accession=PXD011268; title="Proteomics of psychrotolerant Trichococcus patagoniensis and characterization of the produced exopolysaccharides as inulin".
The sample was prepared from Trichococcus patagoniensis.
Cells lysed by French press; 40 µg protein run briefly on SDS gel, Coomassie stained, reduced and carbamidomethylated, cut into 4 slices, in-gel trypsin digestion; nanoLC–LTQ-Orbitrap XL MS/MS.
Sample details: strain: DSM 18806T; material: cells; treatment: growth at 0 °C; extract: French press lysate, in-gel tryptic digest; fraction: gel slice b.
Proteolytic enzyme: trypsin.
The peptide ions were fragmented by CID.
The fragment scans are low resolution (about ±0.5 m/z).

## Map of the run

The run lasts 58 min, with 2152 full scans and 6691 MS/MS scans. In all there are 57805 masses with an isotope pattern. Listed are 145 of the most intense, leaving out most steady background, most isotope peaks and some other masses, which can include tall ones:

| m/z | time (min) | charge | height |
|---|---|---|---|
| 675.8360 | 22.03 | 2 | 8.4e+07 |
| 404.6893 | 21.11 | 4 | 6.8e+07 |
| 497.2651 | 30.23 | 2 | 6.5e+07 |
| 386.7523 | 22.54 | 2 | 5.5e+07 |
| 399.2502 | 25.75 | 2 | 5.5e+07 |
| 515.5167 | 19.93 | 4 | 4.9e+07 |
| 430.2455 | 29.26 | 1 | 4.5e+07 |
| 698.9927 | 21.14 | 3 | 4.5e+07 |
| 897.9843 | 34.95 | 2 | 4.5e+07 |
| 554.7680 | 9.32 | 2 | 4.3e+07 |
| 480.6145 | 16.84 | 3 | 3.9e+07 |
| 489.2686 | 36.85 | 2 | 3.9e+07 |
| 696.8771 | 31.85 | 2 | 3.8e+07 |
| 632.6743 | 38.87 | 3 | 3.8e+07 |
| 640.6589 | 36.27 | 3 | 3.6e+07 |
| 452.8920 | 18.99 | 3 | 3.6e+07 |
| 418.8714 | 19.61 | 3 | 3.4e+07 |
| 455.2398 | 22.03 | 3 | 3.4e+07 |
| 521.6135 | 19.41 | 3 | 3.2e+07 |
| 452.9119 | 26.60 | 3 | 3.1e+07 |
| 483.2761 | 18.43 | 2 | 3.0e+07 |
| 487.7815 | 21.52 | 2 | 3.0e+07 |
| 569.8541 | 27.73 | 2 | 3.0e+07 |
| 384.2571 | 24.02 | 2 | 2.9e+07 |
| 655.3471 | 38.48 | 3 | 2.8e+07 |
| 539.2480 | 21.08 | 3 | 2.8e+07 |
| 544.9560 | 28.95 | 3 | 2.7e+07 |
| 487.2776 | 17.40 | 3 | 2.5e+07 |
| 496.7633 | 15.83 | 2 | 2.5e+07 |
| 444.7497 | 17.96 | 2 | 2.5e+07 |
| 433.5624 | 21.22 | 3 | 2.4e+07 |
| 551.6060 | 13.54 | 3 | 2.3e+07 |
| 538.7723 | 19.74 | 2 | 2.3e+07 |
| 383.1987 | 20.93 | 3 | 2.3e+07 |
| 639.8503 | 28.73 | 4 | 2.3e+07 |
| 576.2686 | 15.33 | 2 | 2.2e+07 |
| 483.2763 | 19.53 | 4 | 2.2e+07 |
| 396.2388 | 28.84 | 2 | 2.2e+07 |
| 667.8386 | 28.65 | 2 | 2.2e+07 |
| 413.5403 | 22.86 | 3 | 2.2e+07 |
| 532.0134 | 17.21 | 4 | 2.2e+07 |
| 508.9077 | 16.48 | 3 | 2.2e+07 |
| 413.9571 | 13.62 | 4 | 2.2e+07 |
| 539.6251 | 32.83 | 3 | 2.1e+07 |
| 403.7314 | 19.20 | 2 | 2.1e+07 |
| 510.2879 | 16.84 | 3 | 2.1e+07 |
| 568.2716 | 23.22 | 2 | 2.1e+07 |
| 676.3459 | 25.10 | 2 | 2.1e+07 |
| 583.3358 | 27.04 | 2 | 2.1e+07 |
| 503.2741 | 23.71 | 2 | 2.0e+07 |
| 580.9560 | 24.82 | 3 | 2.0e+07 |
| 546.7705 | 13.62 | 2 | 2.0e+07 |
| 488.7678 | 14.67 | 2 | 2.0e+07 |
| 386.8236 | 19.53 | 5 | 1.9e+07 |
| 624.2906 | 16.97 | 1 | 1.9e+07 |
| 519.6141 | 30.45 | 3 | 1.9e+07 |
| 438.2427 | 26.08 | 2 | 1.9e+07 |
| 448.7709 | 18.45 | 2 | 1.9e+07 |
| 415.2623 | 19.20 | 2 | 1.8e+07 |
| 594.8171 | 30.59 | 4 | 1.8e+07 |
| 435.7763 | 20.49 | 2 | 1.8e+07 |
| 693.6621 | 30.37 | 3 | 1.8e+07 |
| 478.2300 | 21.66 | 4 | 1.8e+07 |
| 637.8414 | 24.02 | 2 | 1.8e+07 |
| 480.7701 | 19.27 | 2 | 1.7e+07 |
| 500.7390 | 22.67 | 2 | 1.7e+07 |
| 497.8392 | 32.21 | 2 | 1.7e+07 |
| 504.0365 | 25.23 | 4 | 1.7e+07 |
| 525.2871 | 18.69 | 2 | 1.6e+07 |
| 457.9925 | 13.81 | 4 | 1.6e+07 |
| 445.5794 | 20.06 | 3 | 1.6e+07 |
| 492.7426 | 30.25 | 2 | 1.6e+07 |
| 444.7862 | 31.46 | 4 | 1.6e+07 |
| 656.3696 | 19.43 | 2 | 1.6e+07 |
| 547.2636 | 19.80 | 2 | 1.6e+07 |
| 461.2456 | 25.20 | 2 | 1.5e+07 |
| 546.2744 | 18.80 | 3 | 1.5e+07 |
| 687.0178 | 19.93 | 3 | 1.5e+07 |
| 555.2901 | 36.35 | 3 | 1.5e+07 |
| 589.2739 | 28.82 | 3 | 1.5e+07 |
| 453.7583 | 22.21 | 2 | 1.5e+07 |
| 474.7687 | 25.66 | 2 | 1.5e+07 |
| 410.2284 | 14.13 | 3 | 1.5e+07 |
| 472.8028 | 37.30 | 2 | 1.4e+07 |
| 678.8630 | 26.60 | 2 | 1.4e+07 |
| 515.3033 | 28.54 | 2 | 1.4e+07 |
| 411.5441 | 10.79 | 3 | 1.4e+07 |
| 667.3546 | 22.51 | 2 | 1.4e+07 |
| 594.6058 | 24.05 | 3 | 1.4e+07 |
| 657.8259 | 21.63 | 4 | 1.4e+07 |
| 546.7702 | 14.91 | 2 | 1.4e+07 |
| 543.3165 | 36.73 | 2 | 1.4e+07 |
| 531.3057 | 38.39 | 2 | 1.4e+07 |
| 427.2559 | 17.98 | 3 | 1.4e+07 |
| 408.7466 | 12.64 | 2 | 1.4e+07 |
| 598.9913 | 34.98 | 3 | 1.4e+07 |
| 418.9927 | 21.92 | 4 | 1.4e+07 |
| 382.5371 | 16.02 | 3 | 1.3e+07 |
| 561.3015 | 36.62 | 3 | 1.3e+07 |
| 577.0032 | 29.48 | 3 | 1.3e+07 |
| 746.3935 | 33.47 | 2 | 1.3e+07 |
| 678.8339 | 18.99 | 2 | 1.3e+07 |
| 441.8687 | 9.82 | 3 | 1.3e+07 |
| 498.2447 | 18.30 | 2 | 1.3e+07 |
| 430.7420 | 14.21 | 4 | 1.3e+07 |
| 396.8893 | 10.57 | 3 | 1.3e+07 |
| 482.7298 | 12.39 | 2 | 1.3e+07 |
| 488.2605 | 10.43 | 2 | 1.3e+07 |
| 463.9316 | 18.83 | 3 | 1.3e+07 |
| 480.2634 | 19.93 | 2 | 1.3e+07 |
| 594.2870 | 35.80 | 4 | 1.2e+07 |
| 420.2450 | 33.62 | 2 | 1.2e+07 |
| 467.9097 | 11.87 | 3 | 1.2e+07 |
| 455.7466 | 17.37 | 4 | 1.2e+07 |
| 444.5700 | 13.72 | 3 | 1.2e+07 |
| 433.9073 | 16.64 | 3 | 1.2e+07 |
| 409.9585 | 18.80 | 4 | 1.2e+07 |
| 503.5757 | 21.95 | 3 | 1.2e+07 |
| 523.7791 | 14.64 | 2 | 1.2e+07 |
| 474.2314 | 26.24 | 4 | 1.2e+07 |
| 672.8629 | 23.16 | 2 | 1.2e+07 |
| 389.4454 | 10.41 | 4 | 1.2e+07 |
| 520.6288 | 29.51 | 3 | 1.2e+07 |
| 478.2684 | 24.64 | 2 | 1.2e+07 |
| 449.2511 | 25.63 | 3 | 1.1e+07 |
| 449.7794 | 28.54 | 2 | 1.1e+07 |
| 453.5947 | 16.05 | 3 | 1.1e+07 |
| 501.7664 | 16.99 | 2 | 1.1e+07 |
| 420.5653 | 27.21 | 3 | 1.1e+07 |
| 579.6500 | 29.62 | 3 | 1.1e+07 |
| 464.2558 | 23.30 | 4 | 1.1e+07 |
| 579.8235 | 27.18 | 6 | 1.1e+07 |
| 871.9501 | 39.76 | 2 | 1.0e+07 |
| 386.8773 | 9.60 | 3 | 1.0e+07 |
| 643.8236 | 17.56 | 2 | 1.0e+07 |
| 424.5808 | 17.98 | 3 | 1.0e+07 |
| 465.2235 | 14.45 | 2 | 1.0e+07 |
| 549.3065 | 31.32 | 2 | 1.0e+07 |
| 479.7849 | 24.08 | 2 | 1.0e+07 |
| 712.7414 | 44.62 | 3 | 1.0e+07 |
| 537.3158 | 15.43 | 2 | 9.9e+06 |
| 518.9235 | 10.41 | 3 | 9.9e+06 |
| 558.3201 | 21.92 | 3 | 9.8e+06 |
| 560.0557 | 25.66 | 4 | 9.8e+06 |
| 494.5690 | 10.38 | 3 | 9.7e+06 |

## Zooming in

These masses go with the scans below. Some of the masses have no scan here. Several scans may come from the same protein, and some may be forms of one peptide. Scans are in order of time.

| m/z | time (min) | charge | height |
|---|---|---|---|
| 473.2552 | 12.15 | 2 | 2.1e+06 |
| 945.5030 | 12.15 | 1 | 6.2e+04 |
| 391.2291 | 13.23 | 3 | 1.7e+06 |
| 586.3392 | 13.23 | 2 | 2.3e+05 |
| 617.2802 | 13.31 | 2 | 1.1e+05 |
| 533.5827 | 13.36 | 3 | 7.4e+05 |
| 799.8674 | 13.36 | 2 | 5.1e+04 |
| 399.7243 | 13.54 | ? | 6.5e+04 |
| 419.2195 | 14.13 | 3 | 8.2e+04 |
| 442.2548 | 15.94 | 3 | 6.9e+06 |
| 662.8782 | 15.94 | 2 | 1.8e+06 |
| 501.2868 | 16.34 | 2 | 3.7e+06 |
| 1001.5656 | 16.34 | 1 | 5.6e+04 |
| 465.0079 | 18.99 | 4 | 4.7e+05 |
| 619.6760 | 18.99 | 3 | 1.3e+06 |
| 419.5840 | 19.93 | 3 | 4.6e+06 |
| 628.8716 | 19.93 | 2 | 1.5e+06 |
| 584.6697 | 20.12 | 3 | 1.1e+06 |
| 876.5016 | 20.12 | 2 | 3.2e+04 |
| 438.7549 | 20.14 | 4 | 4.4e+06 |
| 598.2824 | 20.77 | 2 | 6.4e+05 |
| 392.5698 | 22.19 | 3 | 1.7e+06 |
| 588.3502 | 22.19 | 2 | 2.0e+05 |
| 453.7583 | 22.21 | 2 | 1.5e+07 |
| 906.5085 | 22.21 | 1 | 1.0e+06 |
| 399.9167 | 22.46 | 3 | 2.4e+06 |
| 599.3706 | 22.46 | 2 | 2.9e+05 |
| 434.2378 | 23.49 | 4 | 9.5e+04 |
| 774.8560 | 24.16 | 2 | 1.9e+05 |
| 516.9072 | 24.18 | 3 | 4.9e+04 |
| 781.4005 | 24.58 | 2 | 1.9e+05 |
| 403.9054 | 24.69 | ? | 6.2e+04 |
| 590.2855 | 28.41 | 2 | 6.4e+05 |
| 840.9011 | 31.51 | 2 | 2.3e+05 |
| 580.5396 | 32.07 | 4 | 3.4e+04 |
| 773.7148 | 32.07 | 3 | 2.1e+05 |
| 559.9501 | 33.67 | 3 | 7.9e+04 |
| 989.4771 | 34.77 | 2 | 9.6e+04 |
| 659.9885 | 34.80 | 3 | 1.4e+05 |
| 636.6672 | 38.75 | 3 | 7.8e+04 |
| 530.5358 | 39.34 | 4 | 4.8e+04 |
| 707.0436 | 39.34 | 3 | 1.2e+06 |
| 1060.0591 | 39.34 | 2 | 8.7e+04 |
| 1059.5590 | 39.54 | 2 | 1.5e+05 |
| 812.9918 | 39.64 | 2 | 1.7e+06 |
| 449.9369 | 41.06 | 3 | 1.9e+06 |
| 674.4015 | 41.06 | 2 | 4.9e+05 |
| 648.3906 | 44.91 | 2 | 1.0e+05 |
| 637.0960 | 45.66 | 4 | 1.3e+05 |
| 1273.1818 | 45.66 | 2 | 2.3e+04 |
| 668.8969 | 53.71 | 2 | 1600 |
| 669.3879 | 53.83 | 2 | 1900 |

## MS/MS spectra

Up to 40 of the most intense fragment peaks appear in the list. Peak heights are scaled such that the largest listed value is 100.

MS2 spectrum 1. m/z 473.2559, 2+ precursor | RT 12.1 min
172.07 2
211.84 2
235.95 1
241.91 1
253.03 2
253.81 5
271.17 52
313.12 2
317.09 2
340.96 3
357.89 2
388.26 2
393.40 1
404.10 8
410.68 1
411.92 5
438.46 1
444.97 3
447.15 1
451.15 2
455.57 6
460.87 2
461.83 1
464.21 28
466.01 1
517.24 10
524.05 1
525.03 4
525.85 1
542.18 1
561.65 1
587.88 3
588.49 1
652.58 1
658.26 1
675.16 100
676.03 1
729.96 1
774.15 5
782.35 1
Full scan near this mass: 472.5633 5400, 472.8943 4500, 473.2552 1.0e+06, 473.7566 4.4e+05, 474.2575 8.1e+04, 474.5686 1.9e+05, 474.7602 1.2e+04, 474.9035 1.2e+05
Best match: NGVSAIQEK (prob. 99%)
Peak identities: 404.10: y3, 517.24: y4, 675.16: y6, 774.15: y7, 271.17: b3, 357.89: b4, 253.03: b3-H2O, 253.81: b3-NH3, 340.96: b4-NH3, 411.92: b5-NH3, 525.03: b6-NH3, 464.21: parent-H2O++, 525.85: b6-NH3 isotope, 676.03: y6 isotope

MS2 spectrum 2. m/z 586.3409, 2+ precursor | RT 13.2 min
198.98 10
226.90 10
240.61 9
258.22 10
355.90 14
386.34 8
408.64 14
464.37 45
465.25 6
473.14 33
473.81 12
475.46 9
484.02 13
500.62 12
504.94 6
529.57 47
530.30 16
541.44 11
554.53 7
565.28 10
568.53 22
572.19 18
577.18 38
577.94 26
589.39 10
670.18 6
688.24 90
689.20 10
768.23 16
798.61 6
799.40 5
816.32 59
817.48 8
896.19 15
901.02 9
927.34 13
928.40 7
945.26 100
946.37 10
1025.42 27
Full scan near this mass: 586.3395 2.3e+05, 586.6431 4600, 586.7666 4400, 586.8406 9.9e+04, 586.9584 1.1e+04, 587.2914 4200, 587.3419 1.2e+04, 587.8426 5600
Best match: LLEKVNAQEK (prob. 99%)
Peak identities: 688.24: y6, 816.32: y7, 408.64: y7++, 945.26: y8, 473.14: y8++, 529.57: y9++, 226.90: b2, 355.90: b3, 484.02: b4, 768.23: b7, 896.19: b8, 1025.42: b9, 670.18: y6-H2O, 927.34: y8-H2O, 565.28: b5-H2O, 198.98: a2, 577.18: parent-H2O++, 689.20: y6 isotope, 817.48: y7 isotope, 946.37: y8 isotope

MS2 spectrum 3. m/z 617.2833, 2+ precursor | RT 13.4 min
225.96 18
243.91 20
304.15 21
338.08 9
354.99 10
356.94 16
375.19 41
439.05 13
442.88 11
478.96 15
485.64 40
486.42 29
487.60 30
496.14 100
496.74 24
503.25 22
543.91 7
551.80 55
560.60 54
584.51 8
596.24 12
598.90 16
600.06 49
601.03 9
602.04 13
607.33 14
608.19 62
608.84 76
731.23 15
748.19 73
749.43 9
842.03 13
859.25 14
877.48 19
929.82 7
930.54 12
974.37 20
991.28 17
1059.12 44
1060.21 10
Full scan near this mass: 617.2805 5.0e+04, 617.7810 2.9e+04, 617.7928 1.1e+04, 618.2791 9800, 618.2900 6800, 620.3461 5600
Best match: [+42.0106]-AENEMNKAER (prob. 99%)
Peak identities: 304.15: y2, 375.19: y3, 503.25: y4, 748.19: y6, 877.48: y7, 991.28: y8, 496.14: y8++, 560.60: y9++, 356.94: b3, 731.23: b6, 859.25: b7, 930.54: b8, 974.37: y8-NH3, 608.19: parent-H2O++

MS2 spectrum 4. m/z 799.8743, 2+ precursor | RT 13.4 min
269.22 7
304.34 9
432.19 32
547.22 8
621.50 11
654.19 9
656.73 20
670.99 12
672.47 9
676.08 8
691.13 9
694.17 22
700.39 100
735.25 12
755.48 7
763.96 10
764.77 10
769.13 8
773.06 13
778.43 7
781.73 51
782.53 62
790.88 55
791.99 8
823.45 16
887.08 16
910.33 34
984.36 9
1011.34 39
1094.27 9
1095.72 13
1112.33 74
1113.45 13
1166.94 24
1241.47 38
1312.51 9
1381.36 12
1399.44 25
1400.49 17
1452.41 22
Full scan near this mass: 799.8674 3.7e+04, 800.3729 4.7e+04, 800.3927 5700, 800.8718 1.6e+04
Best match: AQSAETTSEFDREK (prob. 99%)
Peak identities: 432.19: y3, 547.22: y4, 694.17: y5, 823.45: y6, 910.33: y7, 1011.34: y8, 1112.33: y9, 1241.47: y10, 621.50: y10++, 1312.51: y11, 656.73: y11++, 1399.44: y12, 700.39: y12++, 764.77: y13++, 1452.41: b13, 676.08: y5-H2O, 1094.27: y9-H2O, 1381.36: y12-H2O, 755.48: y13-H2O++, 269.22: b3-H2O, 670.99: b7-H2O, 887.08: b9-H2O, 790.88: parent-H2O++, 1113.45: y9 isotope, 1400.49: y12 isotope

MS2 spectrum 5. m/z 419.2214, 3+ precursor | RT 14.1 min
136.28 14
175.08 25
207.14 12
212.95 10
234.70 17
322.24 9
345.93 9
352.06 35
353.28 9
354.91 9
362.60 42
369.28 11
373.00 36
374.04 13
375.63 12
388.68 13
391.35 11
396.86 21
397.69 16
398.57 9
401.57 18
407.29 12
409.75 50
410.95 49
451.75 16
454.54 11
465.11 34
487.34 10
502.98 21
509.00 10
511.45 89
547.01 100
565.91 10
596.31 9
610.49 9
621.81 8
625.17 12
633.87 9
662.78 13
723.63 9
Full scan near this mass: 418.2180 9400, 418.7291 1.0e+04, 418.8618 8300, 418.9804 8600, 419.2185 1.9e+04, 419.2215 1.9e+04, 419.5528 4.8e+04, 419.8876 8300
Best match: YAIVHANNPEK (prob. 95%)
Peak identities: 373.00: y3, 487.34: y4, 511.45: y9++, 547.01: y10++, 207.14: a2

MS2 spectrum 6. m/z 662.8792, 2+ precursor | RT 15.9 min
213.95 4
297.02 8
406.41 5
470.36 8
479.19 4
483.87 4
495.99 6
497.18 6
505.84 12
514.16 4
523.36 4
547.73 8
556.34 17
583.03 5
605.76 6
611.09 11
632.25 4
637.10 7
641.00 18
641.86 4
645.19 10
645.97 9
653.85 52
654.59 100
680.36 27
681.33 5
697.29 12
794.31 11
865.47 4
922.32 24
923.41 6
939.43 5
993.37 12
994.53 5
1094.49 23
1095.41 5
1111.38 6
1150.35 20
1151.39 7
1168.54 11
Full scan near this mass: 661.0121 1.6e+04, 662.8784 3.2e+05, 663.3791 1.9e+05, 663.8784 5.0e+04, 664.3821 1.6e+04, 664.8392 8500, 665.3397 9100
Best match: NVTAGANPVGIRR (prob. 99%)
Peak identities: 406.41: y7++, 939.43: y9, 470.36: y9++, 505.84: y10++, 556.34: y11++, 605.76: y12++, 213.95: b2, 514.16: b6, 680.36: y6-NH3, 865.47: y8-NH3, 1094.49: y11-NH3, 297.02: b3-H2O, 497.18: b6-NH3, 611.09: b7-NH3, 697.29: y6 or a8, 653.85: parent-H2O++, 681.33: y6-NH3 isotope, 1095.41: y11-NH3 isotope

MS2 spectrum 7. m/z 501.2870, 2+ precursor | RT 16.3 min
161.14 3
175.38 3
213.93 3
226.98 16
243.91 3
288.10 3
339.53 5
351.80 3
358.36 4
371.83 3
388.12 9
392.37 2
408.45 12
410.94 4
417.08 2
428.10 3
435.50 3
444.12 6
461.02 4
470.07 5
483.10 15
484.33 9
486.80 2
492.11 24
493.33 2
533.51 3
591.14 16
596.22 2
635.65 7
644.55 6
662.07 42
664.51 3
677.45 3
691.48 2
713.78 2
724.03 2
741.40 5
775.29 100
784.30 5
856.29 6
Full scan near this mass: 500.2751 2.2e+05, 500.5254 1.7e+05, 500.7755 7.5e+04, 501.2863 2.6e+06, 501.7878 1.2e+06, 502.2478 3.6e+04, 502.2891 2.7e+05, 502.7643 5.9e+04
Best match: LIIASNENK (prob. 98%)
Peak identities: 591.14: y5, 662.07: y6, 775.29: y7, 388.12: y7++, 226.98: b2, 741.40: b7, 492.11: parent-H2O++

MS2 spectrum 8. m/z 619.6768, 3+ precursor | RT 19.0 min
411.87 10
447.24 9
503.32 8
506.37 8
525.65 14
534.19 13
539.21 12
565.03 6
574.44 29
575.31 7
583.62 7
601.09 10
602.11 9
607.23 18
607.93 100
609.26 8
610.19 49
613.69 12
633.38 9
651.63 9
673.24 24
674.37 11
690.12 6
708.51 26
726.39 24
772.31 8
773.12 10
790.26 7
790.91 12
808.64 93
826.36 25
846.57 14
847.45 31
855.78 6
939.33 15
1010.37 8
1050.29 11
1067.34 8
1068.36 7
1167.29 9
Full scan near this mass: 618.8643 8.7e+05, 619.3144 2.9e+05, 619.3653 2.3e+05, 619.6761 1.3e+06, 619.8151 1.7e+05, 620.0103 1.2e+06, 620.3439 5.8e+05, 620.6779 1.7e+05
Best match: QIAENAGKEGSVVADKIK (prob. 99%)
Peak identities: 503.32: y4, 574.44: y5, 673.24: y6, 772.31: y7, 651.63: y13++, 708.51: y14++, 773.12: y15++, 808.64: y16++, 539.21: b5-NH3, 609.26: b6-H2O, 610.19: b6-NH3, 633.38: b13-H2O++, 726.39: b15-H2O++, 790.26: b16-H2O++, 613.69: parent-H2O+++, 575.31: y5 isotope, 674.37: y6 isotope

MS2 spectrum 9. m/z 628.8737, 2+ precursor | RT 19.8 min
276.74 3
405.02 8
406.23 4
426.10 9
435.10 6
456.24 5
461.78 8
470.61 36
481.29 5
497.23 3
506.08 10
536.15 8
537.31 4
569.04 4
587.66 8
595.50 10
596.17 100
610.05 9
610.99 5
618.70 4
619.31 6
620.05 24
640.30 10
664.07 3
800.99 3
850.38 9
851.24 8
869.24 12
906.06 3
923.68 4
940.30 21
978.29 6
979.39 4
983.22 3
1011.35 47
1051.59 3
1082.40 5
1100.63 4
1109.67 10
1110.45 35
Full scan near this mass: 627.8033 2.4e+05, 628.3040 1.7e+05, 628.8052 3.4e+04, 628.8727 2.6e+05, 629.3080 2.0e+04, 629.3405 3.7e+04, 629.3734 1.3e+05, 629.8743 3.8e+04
Best match: RGIELATQAAVK (prob. 99%)
Peak identities: 1100.63: y11, 456.24: b4, 569.04: b5, 640.30: b6, 869.24: b8, 940.30: b9, 470.61: b9++, 1011.35: b10, 506.08: b10++, 1110.45: b11, 426.10: b8-H2O++

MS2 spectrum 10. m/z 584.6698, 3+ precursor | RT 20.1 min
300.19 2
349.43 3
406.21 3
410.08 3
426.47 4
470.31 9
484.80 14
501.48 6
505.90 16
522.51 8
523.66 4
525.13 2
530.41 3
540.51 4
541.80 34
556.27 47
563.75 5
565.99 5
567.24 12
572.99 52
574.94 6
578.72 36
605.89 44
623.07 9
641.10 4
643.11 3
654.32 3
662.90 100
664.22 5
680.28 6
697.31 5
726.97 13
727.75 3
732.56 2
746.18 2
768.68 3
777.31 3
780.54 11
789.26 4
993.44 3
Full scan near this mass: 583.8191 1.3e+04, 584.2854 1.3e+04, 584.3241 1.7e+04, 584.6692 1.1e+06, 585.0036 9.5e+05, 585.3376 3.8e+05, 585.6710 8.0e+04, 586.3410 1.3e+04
Against scan 6, this peptide measures about 427.24 Da heavier. Recurring here: scan 6's y7++, y9++, y10++, y11++ and y12++.
Best match: EGLKNVTAGANPVGIRR (prob. 99%)
Peak identities: 697.31: y6, 406.21: y7++, 470.31: y9++, 505.90: y10++, 556.27: y11++, 605.89: y12++, 662.90: y13++, 726.97: y14++, 484.80: y14+++, 541.80: y16+++, 300.19: b3, 789.26: b16++, 680.28: y6-NH3, 410.08: b4-H2O, 525.13: b5-NH3, 623.07: b6-H2O, 780.54: b16-H2O++, 578.72: parent-H2O+++

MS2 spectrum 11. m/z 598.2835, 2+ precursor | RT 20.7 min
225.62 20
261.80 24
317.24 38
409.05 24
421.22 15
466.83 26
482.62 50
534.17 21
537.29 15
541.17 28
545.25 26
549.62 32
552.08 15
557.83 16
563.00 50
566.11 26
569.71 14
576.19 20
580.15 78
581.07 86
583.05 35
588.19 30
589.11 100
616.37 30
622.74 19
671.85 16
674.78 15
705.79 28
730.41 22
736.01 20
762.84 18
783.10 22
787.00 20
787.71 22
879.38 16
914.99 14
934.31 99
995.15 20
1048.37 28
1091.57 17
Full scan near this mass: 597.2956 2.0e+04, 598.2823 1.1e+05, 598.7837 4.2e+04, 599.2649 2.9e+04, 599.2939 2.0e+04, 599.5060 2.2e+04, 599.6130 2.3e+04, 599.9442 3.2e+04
Best match: NM[+15.9949]FGNADLAAR (prob. 99%)
Peak identities: 317.24: y3, 545.25: y5, 616.37: y6, 730.41: y7, 934.31: y9, 541.17: y10++, 261.80: b2, 409.05: b3, 580.15: b5, 879.38: b8, 589.11: parent-H2O++

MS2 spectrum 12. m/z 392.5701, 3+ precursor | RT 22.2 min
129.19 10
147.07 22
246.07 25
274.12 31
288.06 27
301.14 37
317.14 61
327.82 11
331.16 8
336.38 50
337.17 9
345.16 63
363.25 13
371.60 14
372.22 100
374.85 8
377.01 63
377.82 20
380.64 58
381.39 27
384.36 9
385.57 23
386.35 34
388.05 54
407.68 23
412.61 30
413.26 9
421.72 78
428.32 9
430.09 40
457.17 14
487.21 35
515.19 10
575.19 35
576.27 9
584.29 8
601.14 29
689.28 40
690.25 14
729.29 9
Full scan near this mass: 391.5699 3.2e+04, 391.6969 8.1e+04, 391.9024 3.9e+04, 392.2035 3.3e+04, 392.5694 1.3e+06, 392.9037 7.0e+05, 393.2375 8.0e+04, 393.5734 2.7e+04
Best match: LRGTFNVAAVK (prob. 99%)
Peak identities: 147.07: y1, 246.07: y2, 317.14: y3, 388.05: y4, 487.21: y5, 601.14: y6, 301.14: y6++, 374.85: y7++, 575.19: b5, 288.06: b5++, 689.28: b6, 345.16: b6++, 430.09: b8++, 515.19: b10++, 584.29: y6-NH3, 457.17: b9-NH3++ or b9-H2O++, 576.27: b5 isotope, 690.25: b6 isotope

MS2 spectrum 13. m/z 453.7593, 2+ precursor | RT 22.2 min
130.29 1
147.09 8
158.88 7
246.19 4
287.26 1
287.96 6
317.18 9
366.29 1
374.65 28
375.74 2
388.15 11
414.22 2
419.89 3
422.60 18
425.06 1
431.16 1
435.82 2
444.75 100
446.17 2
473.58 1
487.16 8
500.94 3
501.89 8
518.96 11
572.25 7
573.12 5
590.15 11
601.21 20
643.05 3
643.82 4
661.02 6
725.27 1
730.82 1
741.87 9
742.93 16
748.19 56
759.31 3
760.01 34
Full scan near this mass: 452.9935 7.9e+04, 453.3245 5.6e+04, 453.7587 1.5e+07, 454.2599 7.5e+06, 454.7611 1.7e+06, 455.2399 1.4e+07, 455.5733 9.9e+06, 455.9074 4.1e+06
Against scan 12, the neutral mass is about 269.18 Da lighter. Shared peaks include that scan's y1, y2, y3, y4, y5, y6 and y7++. Shifted by that mass: scan 12's b6 to 419.89 (b4 here).
Best match: GTFNVAAVK (prob. 99%)
Peak identities: 147.09: y1, 246.19: y2, 317.18: y3, 388.15: y4, 487.16: y5, 601.21: y6, 748.19: y7, 374.65: y7++, 158.88: b2, 419.89: b4, 518.96: b5, 590.15: b6, 661.02: b7, 760.01: b8, 287.96: b3-H2O, 500.94: b5-H2O, 572.25: b6-H2O, 643.05: b7-H2O, 444.75: parent-H2O++

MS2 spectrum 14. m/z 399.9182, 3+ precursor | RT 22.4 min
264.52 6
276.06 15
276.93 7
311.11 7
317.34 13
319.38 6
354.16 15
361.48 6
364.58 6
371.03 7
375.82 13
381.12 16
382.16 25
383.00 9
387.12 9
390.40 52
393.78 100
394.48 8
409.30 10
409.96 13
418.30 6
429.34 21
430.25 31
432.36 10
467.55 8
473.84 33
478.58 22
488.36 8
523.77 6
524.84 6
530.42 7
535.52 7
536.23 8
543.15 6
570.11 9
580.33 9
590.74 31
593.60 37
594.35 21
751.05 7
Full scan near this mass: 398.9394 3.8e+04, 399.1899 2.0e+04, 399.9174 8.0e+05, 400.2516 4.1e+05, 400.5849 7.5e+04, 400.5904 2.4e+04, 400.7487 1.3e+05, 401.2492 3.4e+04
Best match: QIVEKGLLAAR (prob. 99%)
Peak identities: 317.34: y3, 430.25: y4, 429.34: y8++, 535.52: y10++, 580.33: b5-H2O, 375.82: b7-H2O++, 432.36: b8-H2O++, 393.78: parent-H2O+++

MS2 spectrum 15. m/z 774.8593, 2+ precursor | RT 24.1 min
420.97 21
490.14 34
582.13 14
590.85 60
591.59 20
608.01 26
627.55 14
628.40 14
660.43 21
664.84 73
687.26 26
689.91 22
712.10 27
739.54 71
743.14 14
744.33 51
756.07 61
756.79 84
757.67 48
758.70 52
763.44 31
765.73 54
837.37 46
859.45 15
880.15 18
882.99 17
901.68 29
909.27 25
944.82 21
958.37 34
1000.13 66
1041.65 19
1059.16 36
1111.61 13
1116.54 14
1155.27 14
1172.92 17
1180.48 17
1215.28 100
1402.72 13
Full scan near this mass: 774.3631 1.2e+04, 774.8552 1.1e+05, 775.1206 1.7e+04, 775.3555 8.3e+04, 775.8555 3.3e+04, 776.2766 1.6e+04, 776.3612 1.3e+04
Best match: GYLSQYM[+15.9949]VTNNDK (prob. 99%)
Peak identities: 490.14: y4, 590.85: y5, 689.91: y6, 837.37: y7, 1000.13: y8, 1215.28: y10, 608.01: y10++, 664.84: y11++, 420.97: b4, 712.10: b6, 958.37: b8, 1059.16: b9, 1155.27: b10-H2O, 765.73: parent-H2O++

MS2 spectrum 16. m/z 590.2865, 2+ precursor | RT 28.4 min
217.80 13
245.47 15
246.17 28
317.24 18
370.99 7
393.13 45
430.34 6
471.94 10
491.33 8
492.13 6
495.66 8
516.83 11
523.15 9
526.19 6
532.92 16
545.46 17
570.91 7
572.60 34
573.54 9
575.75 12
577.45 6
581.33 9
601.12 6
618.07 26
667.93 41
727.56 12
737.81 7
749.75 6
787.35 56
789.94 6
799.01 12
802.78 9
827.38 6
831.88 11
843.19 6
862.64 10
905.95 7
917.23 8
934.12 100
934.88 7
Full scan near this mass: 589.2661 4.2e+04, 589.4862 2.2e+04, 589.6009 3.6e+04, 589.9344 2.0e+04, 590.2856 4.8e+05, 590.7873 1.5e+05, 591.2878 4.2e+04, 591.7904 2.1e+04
Compared with scan 11, this peptide measures about 15.99 Da lighter. The peaks in common include scan 11's y3 and y5. Moved by the same mass: scan 11's b3 to 393.13.
Best match: NMFGNADLAAR (prob. 99%)
Peak identities: 317.24: y3, 430.34: y4, 545.46: y5, 787.35: y8, 393.13: b3, 246.17: y2 or b2, 934.12: y9 or b9, 581.33: parent-H2O++

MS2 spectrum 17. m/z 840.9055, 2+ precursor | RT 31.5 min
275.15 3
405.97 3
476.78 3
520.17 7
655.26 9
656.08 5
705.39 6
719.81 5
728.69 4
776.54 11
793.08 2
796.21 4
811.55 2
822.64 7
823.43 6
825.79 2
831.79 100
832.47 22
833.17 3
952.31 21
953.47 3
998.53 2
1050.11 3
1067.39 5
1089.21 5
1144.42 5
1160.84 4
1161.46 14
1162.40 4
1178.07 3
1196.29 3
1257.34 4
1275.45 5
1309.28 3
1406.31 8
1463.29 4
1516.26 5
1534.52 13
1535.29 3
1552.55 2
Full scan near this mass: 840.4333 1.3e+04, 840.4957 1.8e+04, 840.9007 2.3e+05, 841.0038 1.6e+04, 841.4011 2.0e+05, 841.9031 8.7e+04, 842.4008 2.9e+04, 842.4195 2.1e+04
Best match: EIELEDRFENMGAK (prob. 99%)
Peak identities: 275.15: y3, 405.97: y4, 520.17: y5, 796.21: y7, 952.31: y8, 476.78: y8++, 1067.39: y9, 1196.29: y10, 655.26: y11++, 719.81: y12++, 776.54: y13++, 1161.46: b9, 1275.45: b10, 1406.31: b11, 1534.52: b13, 1144.42: b9-NH3, 1257.34: b10-H2O, 831.79: parent-H2O++, 832.47: parent-NH3++, 953.47: y8 isotope, 1162.40: b9 isotope

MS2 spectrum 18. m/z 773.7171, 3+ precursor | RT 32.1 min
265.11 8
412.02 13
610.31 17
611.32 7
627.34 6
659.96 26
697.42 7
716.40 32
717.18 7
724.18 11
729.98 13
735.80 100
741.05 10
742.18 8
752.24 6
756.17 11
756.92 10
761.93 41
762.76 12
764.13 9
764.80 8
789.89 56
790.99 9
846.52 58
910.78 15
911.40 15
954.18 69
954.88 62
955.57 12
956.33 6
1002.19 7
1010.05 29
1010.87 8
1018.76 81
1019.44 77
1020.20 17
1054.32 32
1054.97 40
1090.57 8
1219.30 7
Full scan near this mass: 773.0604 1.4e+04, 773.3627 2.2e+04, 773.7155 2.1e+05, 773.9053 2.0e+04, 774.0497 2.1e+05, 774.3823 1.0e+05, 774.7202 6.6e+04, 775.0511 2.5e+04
Best match: NPAESELFIVEGDSAGGSAKQGR (prob. 90%)
Peak identities: 1090.57: y12, 659.96: y14++, 716.40: y15++, 789.89: y16++, 846.52: y17++, 910.78: y18++, 954.18: y19++, 1018.76: y20++, 1054.97: y21++, 412.02: b4, 1010.05: y20-H2O++, 265.11: b3-H2O, 724.18: b7-NH3, 610.31: y13++ or b6-H2O, 735.80: y22+++ or b14-H2O++

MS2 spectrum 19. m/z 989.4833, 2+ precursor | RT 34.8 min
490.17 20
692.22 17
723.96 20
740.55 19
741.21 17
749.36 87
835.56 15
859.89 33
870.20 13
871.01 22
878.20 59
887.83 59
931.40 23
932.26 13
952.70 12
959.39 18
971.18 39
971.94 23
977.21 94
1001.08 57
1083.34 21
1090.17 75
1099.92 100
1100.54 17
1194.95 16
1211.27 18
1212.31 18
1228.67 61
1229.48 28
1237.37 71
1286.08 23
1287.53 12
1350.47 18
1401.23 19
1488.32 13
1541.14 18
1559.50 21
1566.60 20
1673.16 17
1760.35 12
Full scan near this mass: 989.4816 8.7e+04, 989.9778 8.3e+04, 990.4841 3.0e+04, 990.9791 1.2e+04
Best match: NPAESELFIVEGDSAGGSAK (prob. 99%)
Peak identities: 490.17: y6, 692.22: y8, 749.36: y9, 878.20: y10, 977.21: y11, 1090.17: y12, 1237.37: y13, 1350.47: y14, 740.55: y15++, 1566.60: y16, 741.21: b7, 1001.08: b9, 1100.54: b10, 1401.23: b13, 1488.32: b14, 1559.50: b15, 1760.35: b18, 959.39: y11-H2O, 723.96: b7-NH3, 870.20: b8-H2O, 871.01: b8-NH3, 1083.34: b10-NH3, 1211.27: b11-H2O

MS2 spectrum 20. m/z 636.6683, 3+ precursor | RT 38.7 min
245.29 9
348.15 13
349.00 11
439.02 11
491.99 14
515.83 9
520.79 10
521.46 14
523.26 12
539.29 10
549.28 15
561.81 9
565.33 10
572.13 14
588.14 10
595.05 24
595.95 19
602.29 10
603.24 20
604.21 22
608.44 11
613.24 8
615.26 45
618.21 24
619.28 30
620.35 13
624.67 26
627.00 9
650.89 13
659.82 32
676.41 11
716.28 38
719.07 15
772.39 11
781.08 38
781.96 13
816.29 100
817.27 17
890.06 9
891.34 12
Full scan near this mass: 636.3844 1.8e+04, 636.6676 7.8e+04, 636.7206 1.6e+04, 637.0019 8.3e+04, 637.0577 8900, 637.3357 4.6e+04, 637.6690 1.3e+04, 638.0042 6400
Best match: M[+15.9949]EAELEAPYILITDRK (prob. 90%)
Peak identities: 659.82: y11++, 716.28: y12++, 781.08: y13++, 816.29: y14++, 348.15: b3, 615.26: y5-NH3

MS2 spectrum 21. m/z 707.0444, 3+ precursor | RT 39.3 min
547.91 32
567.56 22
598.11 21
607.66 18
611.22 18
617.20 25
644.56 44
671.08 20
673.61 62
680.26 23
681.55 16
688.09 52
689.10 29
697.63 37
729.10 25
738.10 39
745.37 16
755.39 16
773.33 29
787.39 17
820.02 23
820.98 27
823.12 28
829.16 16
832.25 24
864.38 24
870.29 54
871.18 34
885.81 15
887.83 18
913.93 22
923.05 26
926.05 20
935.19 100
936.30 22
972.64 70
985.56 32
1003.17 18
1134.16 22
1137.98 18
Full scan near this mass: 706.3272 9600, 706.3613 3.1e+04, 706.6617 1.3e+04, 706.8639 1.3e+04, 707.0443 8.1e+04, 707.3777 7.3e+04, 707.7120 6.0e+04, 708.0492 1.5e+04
Best match: AKEYDASQIQVLEGLEAVR (prob. 99%)
Peak identities: 644.56: y6, 773.33: y7, 985.56: y9, 617.20: b11++, 673.61: b12++, 738.10: b13++, 887.83: b16++, 755.39: y7-H2O

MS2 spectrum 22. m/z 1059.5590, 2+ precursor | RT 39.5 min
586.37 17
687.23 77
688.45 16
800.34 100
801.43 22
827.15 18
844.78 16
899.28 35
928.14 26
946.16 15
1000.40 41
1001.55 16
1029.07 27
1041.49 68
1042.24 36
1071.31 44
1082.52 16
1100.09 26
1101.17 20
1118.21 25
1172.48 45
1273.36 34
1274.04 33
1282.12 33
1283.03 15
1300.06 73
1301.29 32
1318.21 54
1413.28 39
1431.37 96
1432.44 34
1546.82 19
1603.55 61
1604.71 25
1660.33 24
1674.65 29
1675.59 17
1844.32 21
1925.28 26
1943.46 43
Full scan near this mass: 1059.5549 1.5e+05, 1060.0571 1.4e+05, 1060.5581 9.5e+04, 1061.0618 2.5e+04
Best match: TNDIAGDGTTTATVLTQAIVR (prob. 99%)
Peak identities: 687.23: y6, 800.34: y7, 899.28: y8, 1000.40: y9, 1071.31: y10, 1172.48: y11, 1273.36: y12, 1546.82: y15, 1603.55: y16, 1674.65: y17, 946.16: b10, 1118.21: b12, 1318.21: b14, 1660.33: b17, 827.15: b9-H2O, 928.14: b10-H2O, 1029.07: b11-H2O, 1100.09: b12-H2O, 586.37: y5 or y11++, 1431.37: y14 or b15, 801.43: y7 isotope, 1001.55: y9 isotope, 1604.71: y16 isotope, 1675.59: y17 isotope

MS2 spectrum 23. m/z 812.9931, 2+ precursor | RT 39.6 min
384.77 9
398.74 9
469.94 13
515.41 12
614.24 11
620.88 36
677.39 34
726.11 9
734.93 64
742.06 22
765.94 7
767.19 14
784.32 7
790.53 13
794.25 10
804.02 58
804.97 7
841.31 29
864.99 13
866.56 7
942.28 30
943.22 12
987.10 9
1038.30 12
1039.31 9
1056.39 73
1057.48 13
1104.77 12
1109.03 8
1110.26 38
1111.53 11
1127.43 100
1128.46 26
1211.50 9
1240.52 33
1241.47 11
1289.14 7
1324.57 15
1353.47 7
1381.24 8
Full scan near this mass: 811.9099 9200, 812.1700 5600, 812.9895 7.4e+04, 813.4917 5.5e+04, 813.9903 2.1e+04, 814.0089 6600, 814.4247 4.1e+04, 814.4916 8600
Best match: GVDILANTVKVTLGPK (prob. 99%)
Peak identities: 614.24: y6, 742.06: y7, 841.31: y8, 942.28: y9, 1056.39: y10, 1127.43: y11, 1240.52: y12, 620.88: y12++, 677.39: y13++, 734.93: y14++, 384.77: b4, 1110.26: b11, 1211.50: b12, 1324.57: b13, 765.94: b8-H2O, 767.19: b8-NH3, 469.94: a5, 804.02: parent-H2O++, 943.22: y9 isotope, 1057.48: y10 isotope, 1128.46: y11 isotope, 1241.47: y12 isotope

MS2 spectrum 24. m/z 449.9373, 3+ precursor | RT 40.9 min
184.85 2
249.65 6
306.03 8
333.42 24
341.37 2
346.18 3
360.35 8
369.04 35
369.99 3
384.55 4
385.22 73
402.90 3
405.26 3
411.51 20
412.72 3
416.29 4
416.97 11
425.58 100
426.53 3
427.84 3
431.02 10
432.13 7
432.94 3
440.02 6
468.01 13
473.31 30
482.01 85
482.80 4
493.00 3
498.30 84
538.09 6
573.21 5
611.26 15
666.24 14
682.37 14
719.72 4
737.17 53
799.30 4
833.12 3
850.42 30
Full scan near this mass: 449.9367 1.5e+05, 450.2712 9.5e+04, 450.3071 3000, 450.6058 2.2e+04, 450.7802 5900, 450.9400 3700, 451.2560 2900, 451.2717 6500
Best match: SRFFQAILPIR (prob. 99%)
Peak identities: 385.22: y3, 498.30: y4, 249.65: y4++, 611.26: y5, 306.03: y5++, 682.37: y6, 538.09: b4, 666.24: b5, 737.17: b6, 369.04: b6++, 850.42: b7, 425.58: b7++, 482.01: b8++, 473.31: b8-H2O++, 333.42: b5++ or y6-NH3++, 416.97: b7-H2O++ or b7-NH3++

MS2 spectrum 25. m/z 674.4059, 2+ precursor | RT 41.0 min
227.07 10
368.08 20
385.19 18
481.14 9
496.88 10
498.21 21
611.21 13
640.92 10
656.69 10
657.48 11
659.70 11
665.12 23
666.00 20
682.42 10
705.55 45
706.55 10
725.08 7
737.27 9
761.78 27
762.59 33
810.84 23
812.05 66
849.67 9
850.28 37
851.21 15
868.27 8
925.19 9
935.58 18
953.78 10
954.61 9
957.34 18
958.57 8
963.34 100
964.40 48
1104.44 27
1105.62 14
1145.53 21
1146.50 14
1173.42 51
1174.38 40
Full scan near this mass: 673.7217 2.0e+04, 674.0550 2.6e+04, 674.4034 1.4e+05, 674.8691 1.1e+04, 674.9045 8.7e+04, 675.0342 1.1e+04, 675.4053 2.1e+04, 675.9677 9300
The same neutral mass as scan 24, in a different charge state and at about the same time. The peaks in common include scan 24's b6, b7, y3, y4, y5 and y6.
Best match: SRFFQAILPIR (prob. 99%)
Peak identities: 385.19: y3, 498.21: y4, 611.21: y5, 682.42: y6, 957.34: y8, 1104.44: y9, 737.27: b6, 850.28: b7, 963.34: b8, 1173.42: b10, 368.08: y3-NH3, 481.14: y4-NH3, 227.07: b2-NH3, 1145.53: a10, 665.12: parent-H2O++, 851.21: b7 isotope, 964.40: b8 isotope, 1105.62: y9 isotope, 1174.38: b10 isotope

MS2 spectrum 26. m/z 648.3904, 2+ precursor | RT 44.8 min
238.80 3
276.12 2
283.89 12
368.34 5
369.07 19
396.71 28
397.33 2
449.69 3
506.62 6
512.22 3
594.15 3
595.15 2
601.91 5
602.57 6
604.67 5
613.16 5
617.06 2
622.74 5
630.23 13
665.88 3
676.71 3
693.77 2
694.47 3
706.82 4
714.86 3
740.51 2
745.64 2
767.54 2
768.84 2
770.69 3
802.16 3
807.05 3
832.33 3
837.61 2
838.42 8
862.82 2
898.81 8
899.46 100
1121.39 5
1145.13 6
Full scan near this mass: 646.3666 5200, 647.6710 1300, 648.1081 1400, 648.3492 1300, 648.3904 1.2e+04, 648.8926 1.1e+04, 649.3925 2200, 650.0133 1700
Best match: LGLIPSIIDQAR (prob. 99%)
Peak identities: 601.91: y5, 802.16: y7, 899.46: y8, 506.62: y9++, 283.89: b3, 1121.39: b11, 369.07: a4

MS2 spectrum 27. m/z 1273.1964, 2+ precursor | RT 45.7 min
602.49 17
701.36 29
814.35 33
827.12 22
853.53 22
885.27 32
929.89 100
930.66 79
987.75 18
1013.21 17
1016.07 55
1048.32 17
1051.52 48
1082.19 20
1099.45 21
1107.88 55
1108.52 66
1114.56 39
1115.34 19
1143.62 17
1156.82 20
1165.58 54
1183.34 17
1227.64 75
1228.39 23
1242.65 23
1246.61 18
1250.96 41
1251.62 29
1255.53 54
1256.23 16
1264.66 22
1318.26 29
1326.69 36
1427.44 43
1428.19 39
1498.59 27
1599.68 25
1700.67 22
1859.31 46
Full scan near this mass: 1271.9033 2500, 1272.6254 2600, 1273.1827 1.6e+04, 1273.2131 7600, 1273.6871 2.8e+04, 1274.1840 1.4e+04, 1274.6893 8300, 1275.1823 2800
Compared with scan 22, this peptide measures about 427.27 Da heavier. Recurring here: scan 22's b14. Moved by the same mass: scan 22's y6 to 1114.56 (y10 here), y7 to 1227.64 (y11 here), y8 to 1326.69 (y12 here), y9 to 1427.44 (y13 here), y10 to 1498.59 (y14 here).
Best match: TNDIAGDGTTTATVLTQAIVREGLK (prob. 90%)
Peak identities: 602.49: y5, 701.36: y6, 814.35: y7, 885.27: y8, 1013.21: y9, 1114.56: y10, 1227.64: y11, 1326.69: y12, 1427.44: y13, 1498.59: y14, 1599.68: y15, 1700.67: y16, 929.89: y18++, 987.75: y19++, 1016.07: y20++, 1051.52: y21++, 1108.52: y22++, 1165.58: y23++, 1318.26: b14, 1143.62: b23++, 827.12: b9-H2O

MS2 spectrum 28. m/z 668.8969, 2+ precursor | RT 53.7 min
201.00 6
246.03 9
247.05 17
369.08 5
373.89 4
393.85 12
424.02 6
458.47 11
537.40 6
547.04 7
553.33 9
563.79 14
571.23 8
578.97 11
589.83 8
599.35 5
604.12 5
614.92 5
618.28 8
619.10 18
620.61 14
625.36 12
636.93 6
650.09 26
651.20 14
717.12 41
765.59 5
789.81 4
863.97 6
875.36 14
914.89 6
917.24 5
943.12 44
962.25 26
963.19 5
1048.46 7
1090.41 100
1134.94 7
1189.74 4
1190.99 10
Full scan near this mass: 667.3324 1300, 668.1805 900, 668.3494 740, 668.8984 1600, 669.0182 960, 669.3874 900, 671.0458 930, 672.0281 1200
Best match: VM[+15.9949]FPLIFVLNK (prob. 99%)
Peak identities: 373.89: y3, 943.12: y8, 1090.41: y9, 619.10: y10++, 247.05: b2, 393.85: b3, 604.12: b5, 717.12: b6, 1048.46: a9

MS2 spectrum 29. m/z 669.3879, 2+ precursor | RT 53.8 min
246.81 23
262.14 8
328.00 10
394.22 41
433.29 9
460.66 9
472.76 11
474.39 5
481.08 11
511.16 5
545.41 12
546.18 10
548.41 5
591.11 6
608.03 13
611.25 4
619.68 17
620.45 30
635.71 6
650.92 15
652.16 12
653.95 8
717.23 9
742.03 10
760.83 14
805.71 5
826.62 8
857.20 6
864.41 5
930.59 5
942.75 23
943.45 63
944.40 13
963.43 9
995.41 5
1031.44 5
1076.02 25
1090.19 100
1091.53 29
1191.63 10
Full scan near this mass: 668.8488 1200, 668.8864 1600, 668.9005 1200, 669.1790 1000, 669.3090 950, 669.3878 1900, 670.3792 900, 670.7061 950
Against scan 28, this peptide measures about 0.98 Da heavier. Recurring here: scan 28's b2, b3 and b6.
Best match: VM[+15.9949]FPLIFVLN[+0.9840]K (prob. 98%)
Peak identities: 262.14: y2, 474.39: y4, 472.76: y8++, 1091.53: y9, 619.68: y10++, 246.81: b2, 394.22: b3, 717.23: b6, 864.41: b7, 963.43: b8, 1191.63: b10

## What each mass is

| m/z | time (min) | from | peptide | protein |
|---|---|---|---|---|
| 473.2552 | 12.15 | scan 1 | NGVSAIQEK | Threonine synthase (A0A2T5IDU3) |
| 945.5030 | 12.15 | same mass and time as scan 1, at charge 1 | NGVSAIQEK | Threonine synthase (A0A2T5IDU3) |
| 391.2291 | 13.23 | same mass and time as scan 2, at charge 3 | LLEKVNAQEK | DhaL domain-containing protein (A0A2T5ILD7) |
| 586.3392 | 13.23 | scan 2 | LLEKVNAQEK | DhaL domain-containing protein (A0A2T5ILD7) |
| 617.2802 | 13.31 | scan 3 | [+42.0106]-AENEMNKAER | gyrB |
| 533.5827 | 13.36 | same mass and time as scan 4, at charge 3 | AQSAETTSEFDREK | groEL |
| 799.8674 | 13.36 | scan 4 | AQSAETTSEFDREK | groEL |
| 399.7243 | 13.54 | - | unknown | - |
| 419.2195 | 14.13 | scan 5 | YAIVHANNPEK | DhaL domain-containing protein (A0A2T5ILD7) |
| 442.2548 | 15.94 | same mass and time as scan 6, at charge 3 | NVTAGANPVGIRR | groEL |
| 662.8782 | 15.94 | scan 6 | NVTAGANPVGIRR | groEL |
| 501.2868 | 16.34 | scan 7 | LIIASNENK | Threonine synthase (A0A2T5IDU3) |
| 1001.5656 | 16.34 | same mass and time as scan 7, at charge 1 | LIIASNENK | Threonine synthase (A0A2T5IDU3) |
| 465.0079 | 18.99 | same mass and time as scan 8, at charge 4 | QIAENAGKEGSVVADKIK | groEL |
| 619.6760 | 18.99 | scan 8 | QIAENAGKEGSVVADKIK | groEL |
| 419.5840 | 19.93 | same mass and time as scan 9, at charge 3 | RGIELATQAAVK | groEL |
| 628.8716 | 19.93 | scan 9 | RGIELATQAAVK | groEL |
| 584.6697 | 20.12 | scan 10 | EGLKNVTAGANPVGIRR | groEL |
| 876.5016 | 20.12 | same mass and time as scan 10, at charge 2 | EGLKNVTAGANPVGIRR | groEL |
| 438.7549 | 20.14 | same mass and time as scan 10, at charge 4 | EGLKNVTAGANPVGIRR | groEL |
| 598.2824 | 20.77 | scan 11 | NM[+15.9949]FGNADLAAR | Threonine synthase (A0A2T5IDU3) |
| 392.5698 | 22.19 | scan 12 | LRGTFNVAAVK | groEL |
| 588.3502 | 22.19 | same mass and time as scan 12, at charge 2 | LRGTFNVAAVK | groEL |
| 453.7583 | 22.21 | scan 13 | GTFNVAAVK | groEL |
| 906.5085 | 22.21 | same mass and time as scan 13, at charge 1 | GTFNVAAVK | groEL |
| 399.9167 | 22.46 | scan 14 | QIVEKGLLAAR | gyrB |
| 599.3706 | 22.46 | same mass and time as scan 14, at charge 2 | QIVEKGLLAAR | gyrB |
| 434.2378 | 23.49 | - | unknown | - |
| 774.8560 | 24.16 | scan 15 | GYLSQYM[+15.9949]VTNNDK | groEL |
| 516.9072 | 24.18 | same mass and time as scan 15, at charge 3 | GYLSQYM[+15.9949]VTNNDK | groEL |
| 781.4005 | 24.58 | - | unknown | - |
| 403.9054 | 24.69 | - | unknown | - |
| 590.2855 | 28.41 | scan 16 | NMFGNADLAAR | Threonine synthase (A0A2T5IDU3) |
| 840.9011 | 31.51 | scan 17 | EIELEDRFENMGAK | groEL |
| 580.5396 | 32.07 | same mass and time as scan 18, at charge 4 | NPAESELFIVEGDSAGGSAKQGR | gyrB |
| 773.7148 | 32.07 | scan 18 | NPAESELFIVEGDSAGGSAKQGR | gyrB |
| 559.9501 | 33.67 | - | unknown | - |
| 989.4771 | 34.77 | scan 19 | NPAESELFIVEGDSAGGSAK | gyrB |
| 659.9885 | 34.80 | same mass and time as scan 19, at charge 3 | NPAESELFIVEGDSAGGSAK | gyrB |
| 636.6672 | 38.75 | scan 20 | M[+15.9949]EAELEAPYILITDRK | groEL |
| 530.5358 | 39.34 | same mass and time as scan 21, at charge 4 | AKEYDASQIQVLEGLEAVR | gyrB |
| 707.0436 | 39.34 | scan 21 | AKEYDASQIQVLEGLEAVR | gyrB |
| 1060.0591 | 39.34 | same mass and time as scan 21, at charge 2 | AKEYDASQIQVLEGLEAVR | gyrB |
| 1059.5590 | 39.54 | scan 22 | TNDIAGDGTTTATVLTQAIVR | groEL |
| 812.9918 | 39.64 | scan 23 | GVDILANTVKVTLGPK | groEL |
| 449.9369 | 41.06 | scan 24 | SRFFQAILPIR | gyrB |
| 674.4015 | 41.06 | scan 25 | SRFFQAILPIR | gyrB |
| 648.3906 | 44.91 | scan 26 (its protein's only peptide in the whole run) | LGLIPSIIDQAR | mutS2 (rests on one peptide) |
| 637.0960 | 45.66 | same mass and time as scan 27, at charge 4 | TNDIAGDGTTTATVLTQAIVREGLK | groEL |
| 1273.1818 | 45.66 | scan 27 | TNDIAGDGTTTATVLTQAIVREGLK | groEL |
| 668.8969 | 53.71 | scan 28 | VM[+15.9949]FPLIFVLNK | CBS domain containing-hemolysin-like protein (A0A2T5IQU8) |
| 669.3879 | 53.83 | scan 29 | VM[+15.9949]FPLIFVLN[+0.9840]K | CBS domain containing-hemolysin-like protein (A0A2T5IQU8) |

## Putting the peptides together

- Scans 1, 7, 11 and 16: 3 peptides of Threonine synthase (C8U37_11926, A0A2T5IDU3). These scans cover residues 168-176, 204-214 and 287-295 of its 495 residues.
- Scans 2 and 5: 2 peptides of DhaL domain-containing protein (C8U37_1079, A0A2T5ILD7). These scans cover residues 529-538 and 542-552 of its 597 residues.
- Scans 3, 14, 18, 19, 21, 24 and 25: 6 peptides of DNA gyrase subunit B (gyrB, A0A2T5IIJ3). These scans cover residues 2-30, 381-391 and 425-458 of its 645 residues.
- Scans 4, 6, 8, 9, 10, 12, 13, 15, 17, 20, 22, 23 and 27: 13 peptides of Chaperonin GroEL (groEL, A0A2T5I8C0). These scans cover residues 18-33, 58-71, 80-128, 196-224, 265-275, 349-362 and 450-467 of its 537 residues.